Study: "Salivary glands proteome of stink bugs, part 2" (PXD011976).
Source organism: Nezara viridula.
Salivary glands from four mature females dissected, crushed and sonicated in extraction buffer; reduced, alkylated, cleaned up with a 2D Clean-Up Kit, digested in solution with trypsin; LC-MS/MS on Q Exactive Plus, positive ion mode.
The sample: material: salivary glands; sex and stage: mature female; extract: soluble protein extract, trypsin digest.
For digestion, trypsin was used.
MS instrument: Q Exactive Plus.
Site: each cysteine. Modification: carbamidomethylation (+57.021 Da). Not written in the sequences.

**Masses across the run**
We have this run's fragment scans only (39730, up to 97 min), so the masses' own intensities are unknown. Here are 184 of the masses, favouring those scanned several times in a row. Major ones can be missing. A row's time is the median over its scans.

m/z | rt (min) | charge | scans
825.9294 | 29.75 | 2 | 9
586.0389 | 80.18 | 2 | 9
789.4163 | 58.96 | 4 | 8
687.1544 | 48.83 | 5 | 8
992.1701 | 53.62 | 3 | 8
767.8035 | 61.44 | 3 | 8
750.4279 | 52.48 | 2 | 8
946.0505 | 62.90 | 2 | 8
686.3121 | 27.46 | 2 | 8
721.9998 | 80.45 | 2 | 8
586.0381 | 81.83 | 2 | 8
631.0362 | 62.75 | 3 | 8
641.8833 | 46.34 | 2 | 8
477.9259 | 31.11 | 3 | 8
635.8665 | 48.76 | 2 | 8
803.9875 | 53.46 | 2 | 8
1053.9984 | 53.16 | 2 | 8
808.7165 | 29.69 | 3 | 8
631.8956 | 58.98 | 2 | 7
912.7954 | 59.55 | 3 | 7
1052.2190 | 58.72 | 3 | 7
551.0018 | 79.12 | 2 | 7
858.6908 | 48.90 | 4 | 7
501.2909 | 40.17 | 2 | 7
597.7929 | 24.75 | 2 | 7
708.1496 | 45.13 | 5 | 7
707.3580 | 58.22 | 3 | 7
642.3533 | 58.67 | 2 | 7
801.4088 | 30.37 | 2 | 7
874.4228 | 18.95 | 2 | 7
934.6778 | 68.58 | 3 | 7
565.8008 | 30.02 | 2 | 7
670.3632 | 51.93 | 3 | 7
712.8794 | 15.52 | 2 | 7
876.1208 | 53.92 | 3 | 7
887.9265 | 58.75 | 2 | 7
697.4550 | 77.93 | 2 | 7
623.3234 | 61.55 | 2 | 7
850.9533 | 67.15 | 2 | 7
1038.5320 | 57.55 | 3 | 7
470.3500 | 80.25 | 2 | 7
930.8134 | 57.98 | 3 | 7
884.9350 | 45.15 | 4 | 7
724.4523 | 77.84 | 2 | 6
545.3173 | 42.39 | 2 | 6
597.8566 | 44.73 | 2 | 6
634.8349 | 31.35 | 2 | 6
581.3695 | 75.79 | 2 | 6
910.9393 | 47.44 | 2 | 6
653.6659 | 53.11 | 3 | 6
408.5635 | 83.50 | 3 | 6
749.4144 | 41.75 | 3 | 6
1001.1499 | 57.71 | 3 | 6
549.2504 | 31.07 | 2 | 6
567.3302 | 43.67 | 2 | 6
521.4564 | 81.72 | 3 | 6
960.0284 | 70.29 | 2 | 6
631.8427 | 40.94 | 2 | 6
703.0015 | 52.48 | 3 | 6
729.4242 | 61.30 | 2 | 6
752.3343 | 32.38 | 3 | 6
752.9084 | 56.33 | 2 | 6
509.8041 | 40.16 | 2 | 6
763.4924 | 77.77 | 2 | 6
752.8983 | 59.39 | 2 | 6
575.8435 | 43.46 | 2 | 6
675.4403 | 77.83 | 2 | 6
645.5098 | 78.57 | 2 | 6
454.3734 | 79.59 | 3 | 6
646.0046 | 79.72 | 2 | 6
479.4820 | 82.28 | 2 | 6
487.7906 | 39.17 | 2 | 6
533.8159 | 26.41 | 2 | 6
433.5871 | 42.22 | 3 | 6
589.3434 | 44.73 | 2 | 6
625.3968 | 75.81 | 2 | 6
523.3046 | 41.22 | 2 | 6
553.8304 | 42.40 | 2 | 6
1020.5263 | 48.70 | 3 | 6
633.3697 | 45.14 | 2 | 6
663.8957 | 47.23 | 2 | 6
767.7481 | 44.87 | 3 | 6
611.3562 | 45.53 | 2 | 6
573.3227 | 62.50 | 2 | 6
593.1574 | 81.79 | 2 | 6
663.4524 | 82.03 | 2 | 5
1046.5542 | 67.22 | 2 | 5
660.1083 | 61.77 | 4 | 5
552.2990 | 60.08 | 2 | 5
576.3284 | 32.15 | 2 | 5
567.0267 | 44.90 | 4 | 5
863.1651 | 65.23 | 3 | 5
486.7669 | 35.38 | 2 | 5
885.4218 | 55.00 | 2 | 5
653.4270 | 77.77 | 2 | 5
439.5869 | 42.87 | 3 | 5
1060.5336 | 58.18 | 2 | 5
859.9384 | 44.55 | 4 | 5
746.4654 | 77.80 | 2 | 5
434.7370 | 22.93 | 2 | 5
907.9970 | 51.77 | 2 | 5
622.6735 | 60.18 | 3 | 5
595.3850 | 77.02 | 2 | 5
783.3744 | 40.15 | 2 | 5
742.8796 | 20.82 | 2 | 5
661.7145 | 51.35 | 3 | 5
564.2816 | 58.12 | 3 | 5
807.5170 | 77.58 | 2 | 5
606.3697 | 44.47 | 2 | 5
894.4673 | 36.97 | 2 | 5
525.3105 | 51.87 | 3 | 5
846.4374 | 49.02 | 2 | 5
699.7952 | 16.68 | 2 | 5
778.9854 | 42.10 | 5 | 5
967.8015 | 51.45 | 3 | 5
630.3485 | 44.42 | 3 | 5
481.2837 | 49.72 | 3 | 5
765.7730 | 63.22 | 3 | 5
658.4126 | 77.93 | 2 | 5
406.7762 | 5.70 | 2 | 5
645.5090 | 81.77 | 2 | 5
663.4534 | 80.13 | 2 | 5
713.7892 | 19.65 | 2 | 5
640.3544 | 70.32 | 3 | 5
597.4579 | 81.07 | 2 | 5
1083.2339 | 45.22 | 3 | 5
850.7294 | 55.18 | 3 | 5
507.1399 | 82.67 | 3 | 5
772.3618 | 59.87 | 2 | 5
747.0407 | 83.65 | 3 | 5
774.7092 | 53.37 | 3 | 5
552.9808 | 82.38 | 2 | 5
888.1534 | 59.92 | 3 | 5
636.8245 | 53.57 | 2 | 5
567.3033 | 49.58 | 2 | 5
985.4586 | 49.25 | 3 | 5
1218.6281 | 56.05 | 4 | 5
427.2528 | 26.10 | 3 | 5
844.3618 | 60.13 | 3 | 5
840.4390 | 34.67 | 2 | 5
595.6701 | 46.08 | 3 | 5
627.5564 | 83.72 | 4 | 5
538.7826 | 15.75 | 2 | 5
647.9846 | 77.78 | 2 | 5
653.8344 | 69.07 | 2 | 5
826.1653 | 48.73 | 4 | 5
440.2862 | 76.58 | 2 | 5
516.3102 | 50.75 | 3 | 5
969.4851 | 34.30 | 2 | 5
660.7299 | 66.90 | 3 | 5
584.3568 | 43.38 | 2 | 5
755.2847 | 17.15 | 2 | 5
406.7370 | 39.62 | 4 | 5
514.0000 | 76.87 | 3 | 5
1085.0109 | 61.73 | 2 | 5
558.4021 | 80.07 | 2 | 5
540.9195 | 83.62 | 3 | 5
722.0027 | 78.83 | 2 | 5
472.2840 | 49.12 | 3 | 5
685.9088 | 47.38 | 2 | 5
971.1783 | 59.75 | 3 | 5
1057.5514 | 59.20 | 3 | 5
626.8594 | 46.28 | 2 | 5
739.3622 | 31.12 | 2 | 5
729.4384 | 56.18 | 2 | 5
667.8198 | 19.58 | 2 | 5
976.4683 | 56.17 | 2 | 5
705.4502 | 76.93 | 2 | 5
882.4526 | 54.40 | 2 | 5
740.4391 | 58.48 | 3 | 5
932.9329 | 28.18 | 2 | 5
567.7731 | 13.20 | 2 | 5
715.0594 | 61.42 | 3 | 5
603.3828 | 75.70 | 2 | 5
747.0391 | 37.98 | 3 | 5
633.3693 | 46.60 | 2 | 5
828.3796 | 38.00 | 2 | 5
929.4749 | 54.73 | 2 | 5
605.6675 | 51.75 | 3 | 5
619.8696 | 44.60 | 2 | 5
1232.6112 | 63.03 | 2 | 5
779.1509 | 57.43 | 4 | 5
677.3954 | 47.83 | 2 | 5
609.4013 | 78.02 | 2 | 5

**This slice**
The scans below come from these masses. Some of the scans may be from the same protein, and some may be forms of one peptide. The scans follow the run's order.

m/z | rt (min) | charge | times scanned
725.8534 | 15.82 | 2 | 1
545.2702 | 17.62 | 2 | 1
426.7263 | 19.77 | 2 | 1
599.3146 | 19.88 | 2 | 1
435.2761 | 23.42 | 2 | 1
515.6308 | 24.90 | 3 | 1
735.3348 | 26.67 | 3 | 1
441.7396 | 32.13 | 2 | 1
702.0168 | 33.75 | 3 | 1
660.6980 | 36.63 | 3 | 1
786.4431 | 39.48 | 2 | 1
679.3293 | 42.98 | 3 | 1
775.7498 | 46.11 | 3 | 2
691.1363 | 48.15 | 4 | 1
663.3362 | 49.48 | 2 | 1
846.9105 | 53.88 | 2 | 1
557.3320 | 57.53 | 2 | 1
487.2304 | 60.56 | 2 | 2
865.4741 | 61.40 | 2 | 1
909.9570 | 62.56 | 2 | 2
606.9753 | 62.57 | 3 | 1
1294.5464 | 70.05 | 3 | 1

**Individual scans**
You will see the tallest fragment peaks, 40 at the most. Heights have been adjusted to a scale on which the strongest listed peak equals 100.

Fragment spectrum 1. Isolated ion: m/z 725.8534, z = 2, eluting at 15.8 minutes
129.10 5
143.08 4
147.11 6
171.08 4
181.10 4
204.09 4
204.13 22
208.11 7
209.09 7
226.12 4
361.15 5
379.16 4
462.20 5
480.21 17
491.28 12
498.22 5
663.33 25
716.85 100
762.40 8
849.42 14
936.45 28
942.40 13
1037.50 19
Call: QPSTTSSVGDSSLGK
Certainty: 99%
Source protein: Extended synaptotagmin-2 (NEZAVI_LOCUS10600, A0A9P0HFT7)
Assigned peaks:
129.10 5 y_1-H2O
143.08 4 ?
147.11 6 y_1
171.08 4 ?
181.10 4 ?
204.09 4 ?
204.13 22 y_2
208.11 7 b_2-H2O
209.09 7 b_2-NH3
226.12 4 b_2
361.15 5 ?
379.16 4 ?
462.20 5 ?
480.21 17 ?
491.28 12 y_5
498.22 5 b_5-NH3
663.33 25 y_7
716.85 100 precursor-H2O^2+
762.40 8 y_8
849.42 14 y_9
936.45 28 y_10
942.40 13 b_10-H2O
1037.50 19 y_11

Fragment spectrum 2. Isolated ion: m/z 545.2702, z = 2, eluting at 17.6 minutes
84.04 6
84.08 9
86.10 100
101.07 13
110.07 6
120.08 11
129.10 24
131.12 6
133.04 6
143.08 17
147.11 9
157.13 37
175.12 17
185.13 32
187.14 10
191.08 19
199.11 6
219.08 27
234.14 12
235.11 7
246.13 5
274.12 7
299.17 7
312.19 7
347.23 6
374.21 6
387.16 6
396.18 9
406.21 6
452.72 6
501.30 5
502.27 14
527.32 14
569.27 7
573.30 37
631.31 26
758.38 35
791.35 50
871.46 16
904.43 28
Call: SMIGQPTAER
Certainty: 75%
Could also be: something else - 25%
Source protein: Endophilin-A (NEZAVI_LOCUS104, A0A9P0DX89), if the peptide is right
Assigned peaks:
84.04 6 Imm-E-H2O
84.08 9 ?
86.10 100 Imm-L/I
101.07 13 Imm-Q
110.07 6 ?
120.08 11 ?
129.10 24 ?
131.12 6 ?
133.04 6 ?
143.08 17 ?
147.11 9 ?
157.13 37 ?
175.12 17 y_1
185.13 32 ?
187.14 10 ?
191.08 19 a_2
199.11 6 ?
219.08 27 b_2
234.14 12 ?
235.11 7 ?
246.13 5 ?
274.12 7 ?
299.17 7 int. IGQ
312.19 7 ?
347.23 6 ?
374.21 6 ?
387.16 6 ?
396.18 9 ?
406.21 6 ?
452.72 6 ?
501.30 5 ?
502.27 14 ?
527.32 14 ?
569.27 7 ?
573.30 37 y_5
631.31 26 ?
758.38 35 y_7
791.35 50 ?
871.46 16 y_8
904.43 28 ?

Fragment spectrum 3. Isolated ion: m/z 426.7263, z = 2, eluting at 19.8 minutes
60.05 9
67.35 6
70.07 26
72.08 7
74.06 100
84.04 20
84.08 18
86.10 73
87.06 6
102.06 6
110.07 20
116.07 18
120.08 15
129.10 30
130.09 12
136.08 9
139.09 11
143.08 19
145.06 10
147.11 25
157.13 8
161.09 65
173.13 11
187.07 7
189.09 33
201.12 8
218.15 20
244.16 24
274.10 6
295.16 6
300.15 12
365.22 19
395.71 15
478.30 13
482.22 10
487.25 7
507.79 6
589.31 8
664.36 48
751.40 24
Call: TSGELFAK
Certainty: 99%
Source protein: NECAP PHear domain-containing protein (NEZAVI_LOCUS7138, A0A9P0H8B3)
Assigned peaks:
60.05 9 Imm-S
67.35 6 ?
70.07 26 ?
72.08 7 ?
74.06 100 a_1
84.04 20 Imm-E-H2O
84.08 18 Imm-K-NH3
86.10 73 Imm-L/I
87.06 6 ?
102.06 6 Imm-E
110.07 20 ?
116.07 18 ?
120.08 15 Imm-F
129.10 30 y_1-H2O
130.09 12 y_1-NH3
136.08 9 ?
139.09 11 ?
143.08 19 ?
145.06 10 int. SG
147.11 25 y_1
157.13 8 ?
161.09 65 a_2
173.13 11 ?
187.07 7 int. GE
189.09 33 b_2
201.12 8 y_2-NH3
218.15 20 y_2
244.16 24 ?
274.10 6 int. SGE
295.16 6 ?
300.15 12 int. GEL
365.22 19 y_3
395.71 15 ?
478.30 13 y_4
482.22 10 ?
487.25 7 ?
507.79 6 ?
589.31 8 ?
664.36 48 y_6
751.40 24 y_7

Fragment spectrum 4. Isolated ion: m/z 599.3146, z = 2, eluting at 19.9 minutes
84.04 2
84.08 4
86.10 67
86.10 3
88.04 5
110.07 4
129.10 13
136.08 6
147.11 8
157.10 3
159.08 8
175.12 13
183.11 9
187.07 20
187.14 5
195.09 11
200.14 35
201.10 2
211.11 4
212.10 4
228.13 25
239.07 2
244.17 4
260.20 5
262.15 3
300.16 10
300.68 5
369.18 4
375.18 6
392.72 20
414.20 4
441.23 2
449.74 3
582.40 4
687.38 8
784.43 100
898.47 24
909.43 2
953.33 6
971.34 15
Call: GEINPSPQLSR
Certainty: 99%
Source protein: Extended synaptotagmin-2 (NEZAVI_LOCUS10600, A0A9P0HFT7)
Assigned peaks:
84.04 2 Imm-E-H2O
84.08 4 ?
86.10 67 Imm-L/I
86.10 3 ?
88.04 5 ?
110.07 4 ?
129.10 13 ?
136.08 6 ?
147.11 8 ?
157.10 3 ?
159.08 8 a_2
175.12 13 y_1
183.11 9 ?
187.07 20 b_2
187.14 5 ?
195.09 11 ?
200.14 35 int. IN-CO
201.10 2 ?
211.11 4 ?
212.10 4 int. NP
228.13 25 int. IN
239.07 2 ?
244.17 4 ?
260.20 5 ?
262.15 3 y_2
300.16 10 b_3
300.68 5 y_5^2+
369.18 4 ?
375.18 6 ?
392.72 20 y_7^2+
414.20 4 b_4
441.23 2 y_8-NH3^2+
449.74 3 y_8^2+
582.40 4 ?
687.38 8 y_6
784.43 100 y_7
898.47 24 y_8
909.43 2 ?
953.33 6 ?
971.34 15 ?

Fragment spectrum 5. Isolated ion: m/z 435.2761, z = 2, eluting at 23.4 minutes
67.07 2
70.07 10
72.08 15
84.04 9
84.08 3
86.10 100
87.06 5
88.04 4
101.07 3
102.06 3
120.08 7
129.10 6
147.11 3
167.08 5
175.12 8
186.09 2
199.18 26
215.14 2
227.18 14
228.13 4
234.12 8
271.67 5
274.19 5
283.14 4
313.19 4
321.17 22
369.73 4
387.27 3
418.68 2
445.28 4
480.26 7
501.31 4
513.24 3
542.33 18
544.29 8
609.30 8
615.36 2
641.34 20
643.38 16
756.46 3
Call: ILTPGQLK
Certainty: 99%
Source protein: diacylglycerol cholinephosphotransferase (NEZAVI_LOCUS1320, A0A9P0E578)
Assigned peaks:
67.07 2 ?
70.07 10 Imm-P
72.08 15 ?
84.04 9 Imm-Q-NH3
84.08 3 Imm-K-NH3
86.10 100 Imm-L/I
87.06 5 ?
88.04 4 ?
101.07 3 Imm-Q
102.06 3 ?
120.08 7 ?
129.10 6 y_1-H2O
147.11 3 y_1
167.08 5 ?
175.12 8 ?
186.09 2 int. GQ
199.18 26 a_2
215.14 2 int. LT
227.18 14 b_2
228.13 4 ?
234.12 8 ?
271.67 5 y_5^2+
274.19 5 ?
283.14 4 int. PGQ
313.19 4 y_6-H2O^2+
321.17 22 ?
369.73 4 y_7-H2O^2+
387.27 3 ?
418.68 2 ?
445.28 4 y_4
480.26 7 ?
501.31 4 ?
513.24 3 ?
542.33 18 y_5
544.29 8 ?
609.30 8 ?
615.36 2 ?
641.34 20 ?
643.38 16 y_6
756.46 3 y_7

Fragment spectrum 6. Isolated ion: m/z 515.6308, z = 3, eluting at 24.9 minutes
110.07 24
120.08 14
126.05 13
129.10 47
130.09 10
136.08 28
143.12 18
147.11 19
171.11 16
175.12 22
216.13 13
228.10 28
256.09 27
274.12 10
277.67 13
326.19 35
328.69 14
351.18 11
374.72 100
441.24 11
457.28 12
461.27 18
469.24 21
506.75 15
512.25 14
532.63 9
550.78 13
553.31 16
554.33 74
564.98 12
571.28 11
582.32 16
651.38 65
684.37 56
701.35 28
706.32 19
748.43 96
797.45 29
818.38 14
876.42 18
Call: SKPSGGGLLPPPPGGVK
Certainty: 99%
Source protein: NECAP PHear domain-containing protein (NEZAVI_LOCUS7138, A0A9P0H8B3)
Assigned peaks:
110.07 24 ?
120.08 14 ?
126.05 13 ?
129.10 47 y_1-H2O
130.09 10 y_1-NH3
136.08 28 ?
143.12 18 int. GL-CO
147.11 19 y_1
171.11 16 int. GL
175.12 22 ?
216.13 13 b_2
228.10 28 ?
256.09 27 ?
274.12 10 ?
277.67 13 y_6^2+
326.19 35 y_7^2+
328.69 14 ?
351.18 11 ?
374.72 100 y_8^2+
441.24 11 ?
457.28 12 y_5
461.27 18 ?
469.24 21 int. PSGGGL
506.75 15 ?
512.25 14 ?
532.63 9 ?
550.78 13 ?
553.31 16 ?
554.33 74 y_6
564.98 12 ?
571.28 11 b_7
582.32 16 ?
651.38 65 y_7
684.37 56 b_8
701.35 28 ?
706.32 19 ?
748.43 96 y_8
797.45 29 b_9
818.38 14 ?
876.42 18 ?

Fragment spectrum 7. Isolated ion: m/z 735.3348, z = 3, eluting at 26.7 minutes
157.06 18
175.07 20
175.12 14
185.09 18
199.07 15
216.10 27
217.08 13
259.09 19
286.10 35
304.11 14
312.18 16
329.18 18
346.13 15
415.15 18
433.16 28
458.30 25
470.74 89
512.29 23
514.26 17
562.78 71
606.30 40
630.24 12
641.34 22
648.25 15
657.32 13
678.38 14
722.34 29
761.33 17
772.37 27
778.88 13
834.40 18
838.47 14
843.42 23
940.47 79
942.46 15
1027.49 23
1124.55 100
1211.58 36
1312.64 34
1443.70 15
Call: SSEESQIMTSPSPAMETVHR
Certainty: 99%
Source protein: Extended synaptotagmin-2 (NEZAVI_LOCUS10600, A0A9P0HFT7)
Assigned peaks:
157.06 18 b_2-H2O
175.07 20 b_2
175.12 14 y_1
185.09 18 int. SP
199.07 15 int. SE-H2O
216.10 27 int. SQ
217.08 13 int. SE
259.09 19 int. EE
286.10 35 b_3-H2O
304.11 14 b_3
312.18 16 y_2
329.18 18 int. SQI
346.13 15 int. SEE
415.15 18 b_4-H2O
433.16 28 b_4
458.30 25 ?
470.74 89 y_8^2+
512.29 23 y_4
514.26 17 y_9^2+
562.78 71 y_10^2+
606.30 40 y_11^2+
630.24 12 b_6-H2O
641.34 22 y_5
648.25 15 b_6
657.32 13 ?
678.38 14 ?
722.34 29 y_13^2+
761.33 17 b_7
772.37 27 y_6
778.88 13 y_14^2+
834.40 18 y_15-NH3^2+
838.47 14 ?
843.42 23 y_7
940.47 79 y_8
942.46 15 ?
1027.49 23 y_9
1124.55 100 y_10
1211.58 36 y_11
1312.64 34 y_12
1443.70 15 ?

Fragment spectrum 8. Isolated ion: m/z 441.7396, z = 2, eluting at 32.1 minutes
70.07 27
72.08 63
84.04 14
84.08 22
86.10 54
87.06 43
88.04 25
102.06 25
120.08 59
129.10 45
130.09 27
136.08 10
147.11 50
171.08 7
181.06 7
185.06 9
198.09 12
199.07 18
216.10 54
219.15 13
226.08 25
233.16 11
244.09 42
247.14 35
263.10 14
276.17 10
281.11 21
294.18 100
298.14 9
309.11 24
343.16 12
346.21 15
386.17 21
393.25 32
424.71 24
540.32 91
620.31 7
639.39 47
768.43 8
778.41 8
Call: NEVFVFK
Certainty: 99%
Source protein: NECAP PHear domain-containing protein (NEZAVI_LOCUS7138, A0A9P0H8B3)
Assigned peaks:
70.07 27 ?
72.08 63 Imm-V
84.04 14 Imm-E-H2O
84.08 22 Imm-K-NH3
86.10 54 ?
87.06 43 a_1
88.04 25 ?
102.06 25 Imm-E
120.08 59 Imm-F
129.10 45 y_1-H2O
130.09 27 y_1-NH3
136.08 10 ?
147.11 50 y_1
171.08 7 ?
181.06 7 ?
185.06 9 ?
198.09 12 ?
199.07 18 ?
216.10 54 a_2
219.15 13 int. VF-CO
226.08 25 b_2-H2O
233.16 11 ?
244.09 42 b_2
247.14 35 int. VF
263.10 14 ?
276.17 10 y_2-H2O
281.11 21 ?
294.18 100 y_2
298.14 9 ?
309.11 24 ?
343.16 12 b_3
346.21 15 int. VFV
386.17 21 ?
393.25 32 y_3
424.71 24 ?
540.32 91 y_4
620.31 7 ?
639.39 47 y_5
768.43 8 y_6
778.41 8 ?

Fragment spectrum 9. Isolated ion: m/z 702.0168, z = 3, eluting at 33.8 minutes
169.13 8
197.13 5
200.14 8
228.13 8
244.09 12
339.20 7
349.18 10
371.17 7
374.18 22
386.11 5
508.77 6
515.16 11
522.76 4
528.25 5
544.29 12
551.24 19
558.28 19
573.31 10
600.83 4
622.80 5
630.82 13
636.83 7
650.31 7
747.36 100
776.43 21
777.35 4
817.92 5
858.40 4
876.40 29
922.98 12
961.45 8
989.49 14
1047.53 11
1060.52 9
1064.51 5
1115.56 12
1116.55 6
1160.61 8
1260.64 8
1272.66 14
Call: CPIDKYPGLAIEPVSDSSR
Certainty: 99%
Source protein: NECAP PHear domain-containing protein (NEZAVI_LOCUS7138, A0A9P0H8B3)
Assigned peaks:
169.13 8 int. PV-CO
197.13 5 int. PV
200.14 8 ?
228.13 8 ?
244.09 12 ?
339.20 7 int. PGLA
349.18 10 y_3
371.17 7 b_3
374.18 22 y_7^2+
386.11 5 ?
508.77 6 ?
515.16 11 ?
522.76 4 b_9^2+
528.25 5 ?
544.29 12 ?
551.24 19 y_5
558.28 19 b_10^2+
573.31 10 ?
600.83 4 ?
622.80 5 ?
630.82 13 ?
636.83 7 ?
650.31 7 y_6
747.36 100 y_7
776.43 21 ?
777.35 4 b_6
817.92 5 ?
858.40 4 y_8-H2O
876.40 29 y_8
922.98 12 ?
961.45 8 ?
989.49 14 y_9
1047.53 11 ?
1060.52 9 y_10
1064.51 5 ?
1115.56 12 b_10
1116.55 6 ?
1160.61 8 ?
1260.64 8 ?
1272.66 14 ?

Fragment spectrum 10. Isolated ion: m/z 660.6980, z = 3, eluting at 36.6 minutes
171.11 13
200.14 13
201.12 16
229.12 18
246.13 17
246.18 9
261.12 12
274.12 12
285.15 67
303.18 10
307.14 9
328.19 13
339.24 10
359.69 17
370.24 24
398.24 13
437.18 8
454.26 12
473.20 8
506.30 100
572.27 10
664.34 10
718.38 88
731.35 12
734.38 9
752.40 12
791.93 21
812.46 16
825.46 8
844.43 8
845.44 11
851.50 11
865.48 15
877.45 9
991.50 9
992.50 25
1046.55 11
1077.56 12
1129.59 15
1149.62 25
Call: IGNLPLKDPSNIPDPYVK
Certainty: 90%
Source protein: Extended synaptotagmin-2 (NEZAVI_LOCUS10600, A0A9P0HFT7)
Assigned peaks:
171.11 13 b_2
200.14 13 ?
201.12 16 ?
229.12 18 ?
246.13 17 ?
246.18 9 y_2
261.12 12 int. PY
274.12 12 ?
285.15 67 b_3
303.18 10 ?
307.14 9 ?
328.19 13 ?
339.24 10 int. PLK
359.69 17 y_6^2+
370.24 24 a_4
398.24 13 b_4
437.18 8 ?
454.26 12 int. PLKD
473.20 8 int. PDPY
506.30 100 y_4
572.27 10 int. PDPYV
664.34 10 ?
718.38 88 y_6
731.35 12 ?
734.38 9 ?
752.40 12 ?
791.93 21 y_14^2+
812.46 16 ?
825.46 8 ?
844.43 8 ?
845.44 11 ?
851.50 11 b_8
865.48 15 ?
877.45 9 ?
991.50 9 ?
992.50 25 ?
1046.55 11 ?
1077.56 12 ?
1129.59 15 y_10
1149.62 25 b_11

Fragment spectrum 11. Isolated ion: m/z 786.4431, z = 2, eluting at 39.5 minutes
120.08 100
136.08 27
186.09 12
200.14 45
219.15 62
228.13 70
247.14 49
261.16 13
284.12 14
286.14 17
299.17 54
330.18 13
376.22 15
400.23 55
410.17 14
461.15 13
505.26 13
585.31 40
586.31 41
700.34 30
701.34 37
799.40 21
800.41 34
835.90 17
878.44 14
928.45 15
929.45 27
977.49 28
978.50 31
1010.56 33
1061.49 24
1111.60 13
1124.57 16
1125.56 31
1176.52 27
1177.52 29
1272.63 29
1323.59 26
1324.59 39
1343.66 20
Call: LFSITPVTNPVAANK
Certainty: 60%
Could also be: something else - 40%
Source protein: diacylglycerol cholinephosphotransferase (NEZAVI_LOCUS1320, A0A9P0E578), if the peptide is right
Assigned peaks:
120.08 100 Imm-F
136.08 27 ?
186.09 12 ?
200.14 45 ?
219.15 62 ?
228.13 70 ?
247.14 49 ?
261.16 13 b_2
284.12 14 ?
286.14 17 ?
299.17 54 ?
330.18 13 b_3-H2O
376.22 15 ?
400.23 55 ?
410.17 14 ?
461.15 13 ?
505.26 13 ?
585.31 40 ?
586.31 41 ?
700.34 30 ?
701.34 37 ?
799.40 21 ?
800.41 34 ?
835.90 17 ?
878.44 14 ?
928.45 15 ?
929.45 27 ?
977.49 28 ?
978.50 31 ?
1010.56 33 y_10
1061.49 24 ?
1111.60 13 y_11
1124.57 16 ?
1125.56 31 ?
1176.52 27 ?
1177.52 29 ?
1272.63 29 ?
1323.59 26 ?
1324.59 39 ?
1343.66 20 ?

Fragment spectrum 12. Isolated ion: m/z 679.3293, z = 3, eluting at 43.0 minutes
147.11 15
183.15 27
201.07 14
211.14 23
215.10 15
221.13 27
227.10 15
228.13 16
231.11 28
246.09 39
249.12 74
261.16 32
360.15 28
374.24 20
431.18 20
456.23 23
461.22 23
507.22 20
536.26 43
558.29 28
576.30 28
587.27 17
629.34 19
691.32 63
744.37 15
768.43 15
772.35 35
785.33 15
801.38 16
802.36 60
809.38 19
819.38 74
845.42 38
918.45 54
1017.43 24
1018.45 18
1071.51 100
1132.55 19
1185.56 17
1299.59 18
Call: EFTFLVNNPETDTMHIK
Certainty: 90%
Source protein: Extended synaptotagmin-2 (NEZAVI_LOCUS10600, A0A9P0HFT7)
Assigned peaks:
147.11 15 y_1
183.15 27 ?
201.07 14 ?
211.14 23 ?
215.10 15 ?
221.13 27 ?
227.10 15 ?
228.13 16 ?
231.11 28 ?
246.09 39 ?
249.12 74 a_2
261.16 32 ?
360.15 28 b_3-H2O
374.24 20 ?
431.18 20 ?
456.23 23 ?
461.22 23 ?
507.22 20 b_4-H2O
536.26 43 y_9^2+
558.29 28 ?
576.30 28 ?
587.27 17 ?
629.34 19 y_5
691.32 63 y_12-NH3^2+
744.37 15 y_6
768.43 15 ?
772.35 35 ?
785.33 15 ?
801.38 16 ?
802.36 60 ?
809.38 19 ?
819.38 74 ?
845.42 38 y_7
918.45 54 ?
1017.43 24 ?
1018.45 18 ?
1071.51 100 y_9
1132.55 19 ?
1185.56 17 y_10
1299.59 18 y_11

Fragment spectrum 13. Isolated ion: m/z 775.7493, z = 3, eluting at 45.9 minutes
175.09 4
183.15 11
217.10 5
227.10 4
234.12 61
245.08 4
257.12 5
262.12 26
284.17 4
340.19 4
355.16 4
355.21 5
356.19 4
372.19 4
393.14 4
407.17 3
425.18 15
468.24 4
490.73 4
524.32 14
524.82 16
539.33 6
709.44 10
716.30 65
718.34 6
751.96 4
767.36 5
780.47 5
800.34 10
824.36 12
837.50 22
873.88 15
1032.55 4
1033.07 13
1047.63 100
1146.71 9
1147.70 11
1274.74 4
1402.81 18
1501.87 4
Call: no reliable match

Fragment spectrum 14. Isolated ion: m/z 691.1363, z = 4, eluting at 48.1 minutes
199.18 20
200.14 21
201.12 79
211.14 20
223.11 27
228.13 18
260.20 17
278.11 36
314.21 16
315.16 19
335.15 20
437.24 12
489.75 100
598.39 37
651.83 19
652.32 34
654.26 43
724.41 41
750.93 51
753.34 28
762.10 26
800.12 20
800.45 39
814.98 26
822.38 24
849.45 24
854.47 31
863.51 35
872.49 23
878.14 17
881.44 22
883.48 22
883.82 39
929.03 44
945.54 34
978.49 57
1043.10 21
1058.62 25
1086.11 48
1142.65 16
Call: LSYNLSNLLDKPGLELQHQPLQLK
Certainty: 99%
Source protein: Extended synaptotagmin-2 (NEZAVI_LOCUS10600, A0A9P0HFT7)
Assigned peaks:
199.18 20 ?
200.14 21 int. NL-CO
201.12 79 b_2
211.14 20 int. PL
223.11 27 ?
228.13 18 int. NL
260.20 17 y_2
278.11 36 int. YN
314.21 16 ?
315.16 19 int. NLS
335.15 20 ?
437.24 12 ?
489.75 100 ?
598.39 37 y_5
651.83 19 ?
652.32 34 ?
654.26 43 ?
724.41 41 y_19^3+
750.93 51 y_13^2+
753.34 28 ?
762.10 26 y_20^3+
800.12 20 y_21^3+
800.45 39 y_21^3+ iso1
814.98 26 y_14^2+
822.38 24 ?
849.45 24 ?
854.47 31 y_22^3+
863.51 35 y_7
872.49 23 y_15^2+
878.14 17 ?
881.44 22 ?
883.48 22 y_23^3+
883.82 39 y_23^3+ iso1
929.03 44 y_16^2+
945.54 34 ?
978.49 57 ?
1043.10 21 ?
1058.62 25 ?
1086.11 48 y_19^2+
1142.65 16 y_20^2+

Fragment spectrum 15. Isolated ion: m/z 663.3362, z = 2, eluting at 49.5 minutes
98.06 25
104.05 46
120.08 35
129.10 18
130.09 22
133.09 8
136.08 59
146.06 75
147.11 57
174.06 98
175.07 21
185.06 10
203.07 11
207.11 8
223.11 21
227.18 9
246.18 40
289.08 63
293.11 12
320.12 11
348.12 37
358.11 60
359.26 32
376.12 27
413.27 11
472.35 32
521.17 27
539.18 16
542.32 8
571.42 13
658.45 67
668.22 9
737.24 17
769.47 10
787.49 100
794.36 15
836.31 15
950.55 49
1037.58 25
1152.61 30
Call: [Acetyl]-MDSYESVLLVK
Certainty: 99%
Source protein: NECAP PHear domain-containing protein (NEZAVI_LOCUS7138, A0A9P0H8B3)
Assigned peaks:
98.06 25 ?
104.05 46 Imm-M
120.08 35 ?
129.10 18 y_1-H2O
130.09 22 y_1-NH3
133.09 8 ?
136.08 59 Imm-Y
146.06 75 a_1
147.11 57 y_1
174.06 98 b_1
175.07 21 int. DS-CO
185.06 10 int. DS-H2O
203.07 11 int. DS
207.11 8 ?
223.11 21 ?
227.18 9 int. LL
246.18 40 y_2
289.08 63 b_2
293.11 12 int. YE
320.12 11 ?
348.12 37 a_3
358.11 60 b_3-H2O
359.26 32 y_3
376.12 27 b_3
413.27 11 int. SVLL
472.35 32 y_4
521.17 27 b_4-H2O
539.18 16 b_4
542.32 8 ?
571.42 13 y_5
658.45 67 y_6
668.22 9 b_5
737.24 17 b_6-H2O
769.47 10 ?
787.49 100 y_7
794.36 15 ?
836.31 15 b_7-H2O
950.55 49 y_8
1037.58 25 y_9
1152.61 30 y_10

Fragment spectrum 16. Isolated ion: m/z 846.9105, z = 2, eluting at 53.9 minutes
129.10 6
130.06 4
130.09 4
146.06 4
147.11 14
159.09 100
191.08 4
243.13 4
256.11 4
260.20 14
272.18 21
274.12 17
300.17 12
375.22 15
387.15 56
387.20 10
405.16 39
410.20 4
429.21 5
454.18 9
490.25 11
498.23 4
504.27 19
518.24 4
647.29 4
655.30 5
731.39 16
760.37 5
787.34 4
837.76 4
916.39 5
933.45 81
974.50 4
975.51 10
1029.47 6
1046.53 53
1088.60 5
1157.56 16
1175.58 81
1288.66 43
Call: MSWLELSDNIEDLK
Certainty: 99%
Source protein: Extended synaptotagmin-2 (NEZAVI_LOCUS10600, A0A9P0HFT7)
Assigned peaks:
129.10 6 y_1-H2O
130.06 4 ?
130.09 4 y_1-NH3
146.06 4 ?
147.11 14 y_1
159.09 100 Imm-W
191.08 4 a_2
243.13 4 int. LE
256.11 4 int. SW-H2O
260.20 14 y_2
272.18 21 int. WL-CO
274.12 17 int. SW
300.17 12 int. WL
375.22 15 y_3
387.15 56 b_3-H2O
387.20 10 ?
405.16 39 b_3
410.20 4 ?
429.21 5 int. WLE
454.18 9 ?
490.25 11 a_4
498.23 4 ?
504.27 19 y_4
518.24 4 b_4
647.29 4 ?
655.30 5 ?
731.39 16 y_6
760.37 5 b_6
787.34 4 ?
837.76 4 ?
916.39 5 ?
933.45 81 y_8
974.50 4 ?
975.51 10 ?
1029.47 6 ?
1046.53 53 y_9
1088.60 5 ?
1157.56 16 y_10-H2O
1175.58 81 y_10
1288.66 43 y_11

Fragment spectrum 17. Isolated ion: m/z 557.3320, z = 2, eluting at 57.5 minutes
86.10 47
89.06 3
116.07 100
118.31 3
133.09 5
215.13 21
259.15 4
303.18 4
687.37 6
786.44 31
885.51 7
Call: VPLAYLEVLP
Certainty: 90%
Source protein: Endophilin-A (NEZAVI_LOCUS104, A0A9P0DX89)
Assigned peaks:
86.10 47 Imm-L/I
89.06 3 ?
116.07 100 y_1
118.31 3 ?
133.09 5 ?
215.13 21 ?
259.15 4 ?
303.18 4 ?
687.37 6 ?
786.44 31 b_7
885.51 7 b_8

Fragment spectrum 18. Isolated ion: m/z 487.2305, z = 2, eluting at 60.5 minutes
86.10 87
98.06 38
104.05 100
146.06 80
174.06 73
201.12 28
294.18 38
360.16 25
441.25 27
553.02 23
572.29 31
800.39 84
Call: [Acetyl]-MDIMFFK
Certainty: 99%
Source protein: diacylglycerol cholinephosphotransferase (NEZAVI_LOCUS1320, A0A9P0E578)
Assigned peaks:
86.10 87 Imm-L/I
98.06 38 ?
104.05 100 Imm-M
146.06 80 a_1
174.06 73 b_1
201.12 28 ?
294.18 38 y_2
360.16 25 int. DIM
441.25 27 y_3
553.02 23 ?
572.29 31 y_4
800.39 84 y_6

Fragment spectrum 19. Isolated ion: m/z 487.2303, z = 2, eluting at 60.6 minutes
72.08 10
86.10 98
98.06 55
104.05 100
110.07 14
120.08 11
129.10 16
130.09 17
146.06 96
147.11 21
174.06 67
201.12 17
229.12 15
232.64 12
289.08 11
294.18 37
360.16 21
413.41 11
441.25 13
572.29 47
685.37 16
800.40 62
Same precursor as scan 18 and at about the same time. The peaks in common include scan 18's b_1, y_2, y_3, y_4 and y_6.
Call: [Acetyl]-MDIMFFK
Certainty: 99%
Source protein: diacylglycerol cholinephosphotransferase (NEZAVI_LOCUS1320, A0A9P0E578)
Assigned peaks:
72.08 10 ?
86.10 98 Imm-L/I
98.06 55 ?
104.05 100 Imm-M
110.07 14 ?
120.08 11 Imm-F
129.10 16 y_1-H2O
130.09 17 y_1-NH3
146.06 96 a_1
147.11 21 y_1
174.06 67 b_1
201.12 17 int. DI-CO
229.12 15 int. DI
232.64 12 ?
289.08 11 b_2
294.18 37 y_2
360.16 21 int. DIM
413.41 11 ?
441.25 13 y_3
572.29 47 y_4
685.37 16 y_5
800.40 62 y_6

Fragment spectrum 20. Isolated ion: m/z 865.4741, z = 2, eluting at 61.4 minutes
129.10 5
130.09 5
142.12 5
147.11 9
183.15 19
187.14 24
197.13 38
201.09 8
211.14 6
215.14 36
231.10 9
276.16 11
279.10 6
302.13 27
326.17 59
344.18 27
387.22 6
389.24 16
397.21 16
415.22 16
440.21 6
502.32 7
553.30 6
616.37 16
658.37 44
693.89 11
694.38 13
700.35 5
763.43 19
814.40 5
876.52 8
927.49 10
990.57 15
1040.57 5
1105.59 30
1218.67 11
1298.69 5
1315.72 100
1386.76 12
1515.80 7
Call: unidentified

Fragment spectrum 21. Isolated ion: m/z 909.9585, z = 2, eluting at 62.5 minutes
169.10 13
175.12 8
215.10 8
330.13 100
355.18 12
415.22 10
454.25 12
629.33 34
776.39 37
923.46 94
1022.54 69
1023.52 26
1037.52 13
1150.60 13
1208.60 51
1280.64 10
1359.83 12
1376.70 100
Call: VDDLPAWVFFPDIER
Certainty: 99%
Source protein: Extended synaptotagmin-2 (NEZAVI_LOCUS10600, A0A9P0HFT7)
Assigned peaks:
169.10 13 int. PA
175.12 8 y_1
215.10 8 b_2
330.13 100 b_3
355.18 12 int. PAW
415.22 10 ?
454.25 12 int. PAWV
629.33 34 y_5
776.39 37 y_6
923.46 94 y_7
1022.54 69 y_8
1023.52 26 ?
1037.52 13 ?
1150.60 13 ?
1208.60 51 y_9
1280.64 10 ?
1359.83 12 ?
1376.70 100 y_11

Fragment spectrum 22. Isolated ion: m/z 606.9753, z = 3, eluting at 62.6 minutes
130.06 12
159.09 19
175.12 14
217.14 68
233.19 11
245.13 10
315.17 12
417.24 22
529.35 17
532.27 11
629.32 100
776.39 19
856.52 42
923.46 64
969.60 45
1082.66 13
The same neutral mass as scan 21, at another charge and at about the same time. The peaks in common include scan 21's y_1, y_5, y_6 and y_7.
Call: VDDLPAWVFFPDIER
Certainty: 90%
Source protein: Extended synaptotagmin-2 (NEZAVI_LOCUS10600, A0A9P0HFT7)
Assigned peaks:
130.06 12 ?
159.09 19 Imm-W
175.12 14 y_1
217.14 68 ?
233.19 11 ?
245.13 10 ?
315.17 12 y_5^2+
417.24 22 y_3
529.35 17 ?
532.27 11 y_4
629.32 100 y_5
776.39 19 y_6
856.52 42 ?
923.46 64 y_7
969.60 45 ?
1082.66 13 ?

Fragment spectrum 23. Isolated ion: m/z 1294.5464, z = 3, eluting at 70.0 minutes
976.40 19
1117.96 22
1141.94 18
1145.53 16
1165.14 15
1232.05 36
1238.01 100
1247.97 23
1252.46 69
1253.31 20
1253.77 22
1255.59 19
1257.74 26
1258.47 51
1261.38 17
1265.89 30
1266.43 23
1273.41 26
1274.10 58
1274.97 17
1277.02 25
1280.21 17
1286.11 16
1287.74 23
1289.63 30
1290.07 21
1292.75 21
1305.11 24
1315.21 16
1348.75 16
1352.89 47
Call: unassigned

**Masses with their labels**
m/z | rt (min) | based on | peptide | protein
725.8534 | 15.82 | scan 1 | QPSTTSSVGDSSLGK | Extended synaptotagmin-2 (A0A9P0HFT7)
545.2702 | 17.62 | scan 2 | SMIGQPTAER (uncertain) | Endophilin-A (A0A9P0DX89), if the peptide is right
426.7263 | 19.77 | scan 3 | TSGELFAK | NECAP PHear domain-containing protein (A0A9P0H8B3)
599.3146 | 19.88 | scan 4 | GEINPSPQLSR | Extended synaptotagmin-2 (A0A9P0HFT7)
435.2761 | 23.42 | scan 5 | ILTPGQLK | diacylglycerol cholinephosphotransferase (A0A9P0E578)
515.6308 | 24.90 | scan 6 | SKPSGGGLLPPPPGGVK | NECAP PHear domain-containing protein (A0A9P0H8B3)
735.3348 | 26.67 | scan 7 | SSEESQIMTSPSPAMETVHR | Extended synaptotagmin-2 (A0A9P0HFT7)
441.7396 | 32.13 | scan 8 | NEVFVFK | NECAP PHear domain-containing protein (A0A9P0H8B3)
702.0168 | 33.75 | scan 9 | CPIDKYPGLAIEPVSDSSR | NECAP PHear domain-containing protein (A0A9P0H8B3)
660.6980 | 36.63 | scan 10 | IGNLPLKDPSNIPDPYVK | Extended synaptotagmin-2 (A0A9P0HFT7)
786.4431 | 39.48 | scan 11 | LFSITPVTNPVAANK (uncertain) | diacylglycerol cholinephosphotransferase (A0A9P0E578), if the peptide is right
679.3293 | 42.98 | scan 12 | EFTFLVNNPETDTMHIK | Extended synaptotagmin-2 (A0A9P0HFT7)
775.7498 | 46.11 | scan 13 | no label | -
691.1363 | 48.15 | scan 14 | LSYNLSNLLDKPGLELQHQPLQLK | Extended synaptotagmin-2 (A0A9P0HFT7)
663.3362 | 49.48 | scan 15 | [Acetyl]-MDSYESVLLVK | NECAP PHear domain-containing protein (A0A9P0H8B3)
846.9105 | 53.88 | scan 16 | MSWLELSDNIEDLK | Extended synaptotagmin-2 (A0A9P0HFT7)
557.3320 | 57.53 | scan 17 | VPLAYLEVLP | Endophilin-A (A0A9P0DX89)
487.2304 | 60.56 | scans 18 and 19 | [Acetyl]-MDIMFFK | diacylglycerol cholinephosphotransferase (A0A9P0E578)
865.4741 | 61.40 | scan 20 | no label | -
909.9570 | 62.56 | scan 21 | VDDLPAWVFFPDIER | Extended synaptotagmin-2 (A0A9P0HFT7)
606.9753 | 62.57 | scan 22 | VDDLPAWVFFPDIER | Extended synaptotagmin-2 (A0A9P0HFT7)
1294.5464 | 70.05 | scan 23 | no label | -

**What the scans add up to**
- Scans 1, 4, 7, 10, 12, 14, 16, 21 and 22: 8 peptides of Extended synaptotagmin-2 (NEZAVI_LOCUS10600, A0A9P0HFT7). These scans cover residues 99-113, 422-435, 505-521, 534-557, 592-602, 638-657, 659-673 and 694-711 of its 802 residues.
- Scans 3, 6, 8, 9 and 15: 5 peptides of NECAP PHear domain-containing protein (NEZAVI_LOCUS7138, A0A9P0H8B3). These scans cover residues 1-18, 61-87 and 174-190 of its 241 residues.
- Scans 5, 18 and 19: 2 peptides of diacylglycerol cholinephosphotransferase (NEZAVI_LOCUS1320, A0A9P0E578). These scans cover residues 1-7 and 10-17 of its 420 residues. Scan 11 may belong here too.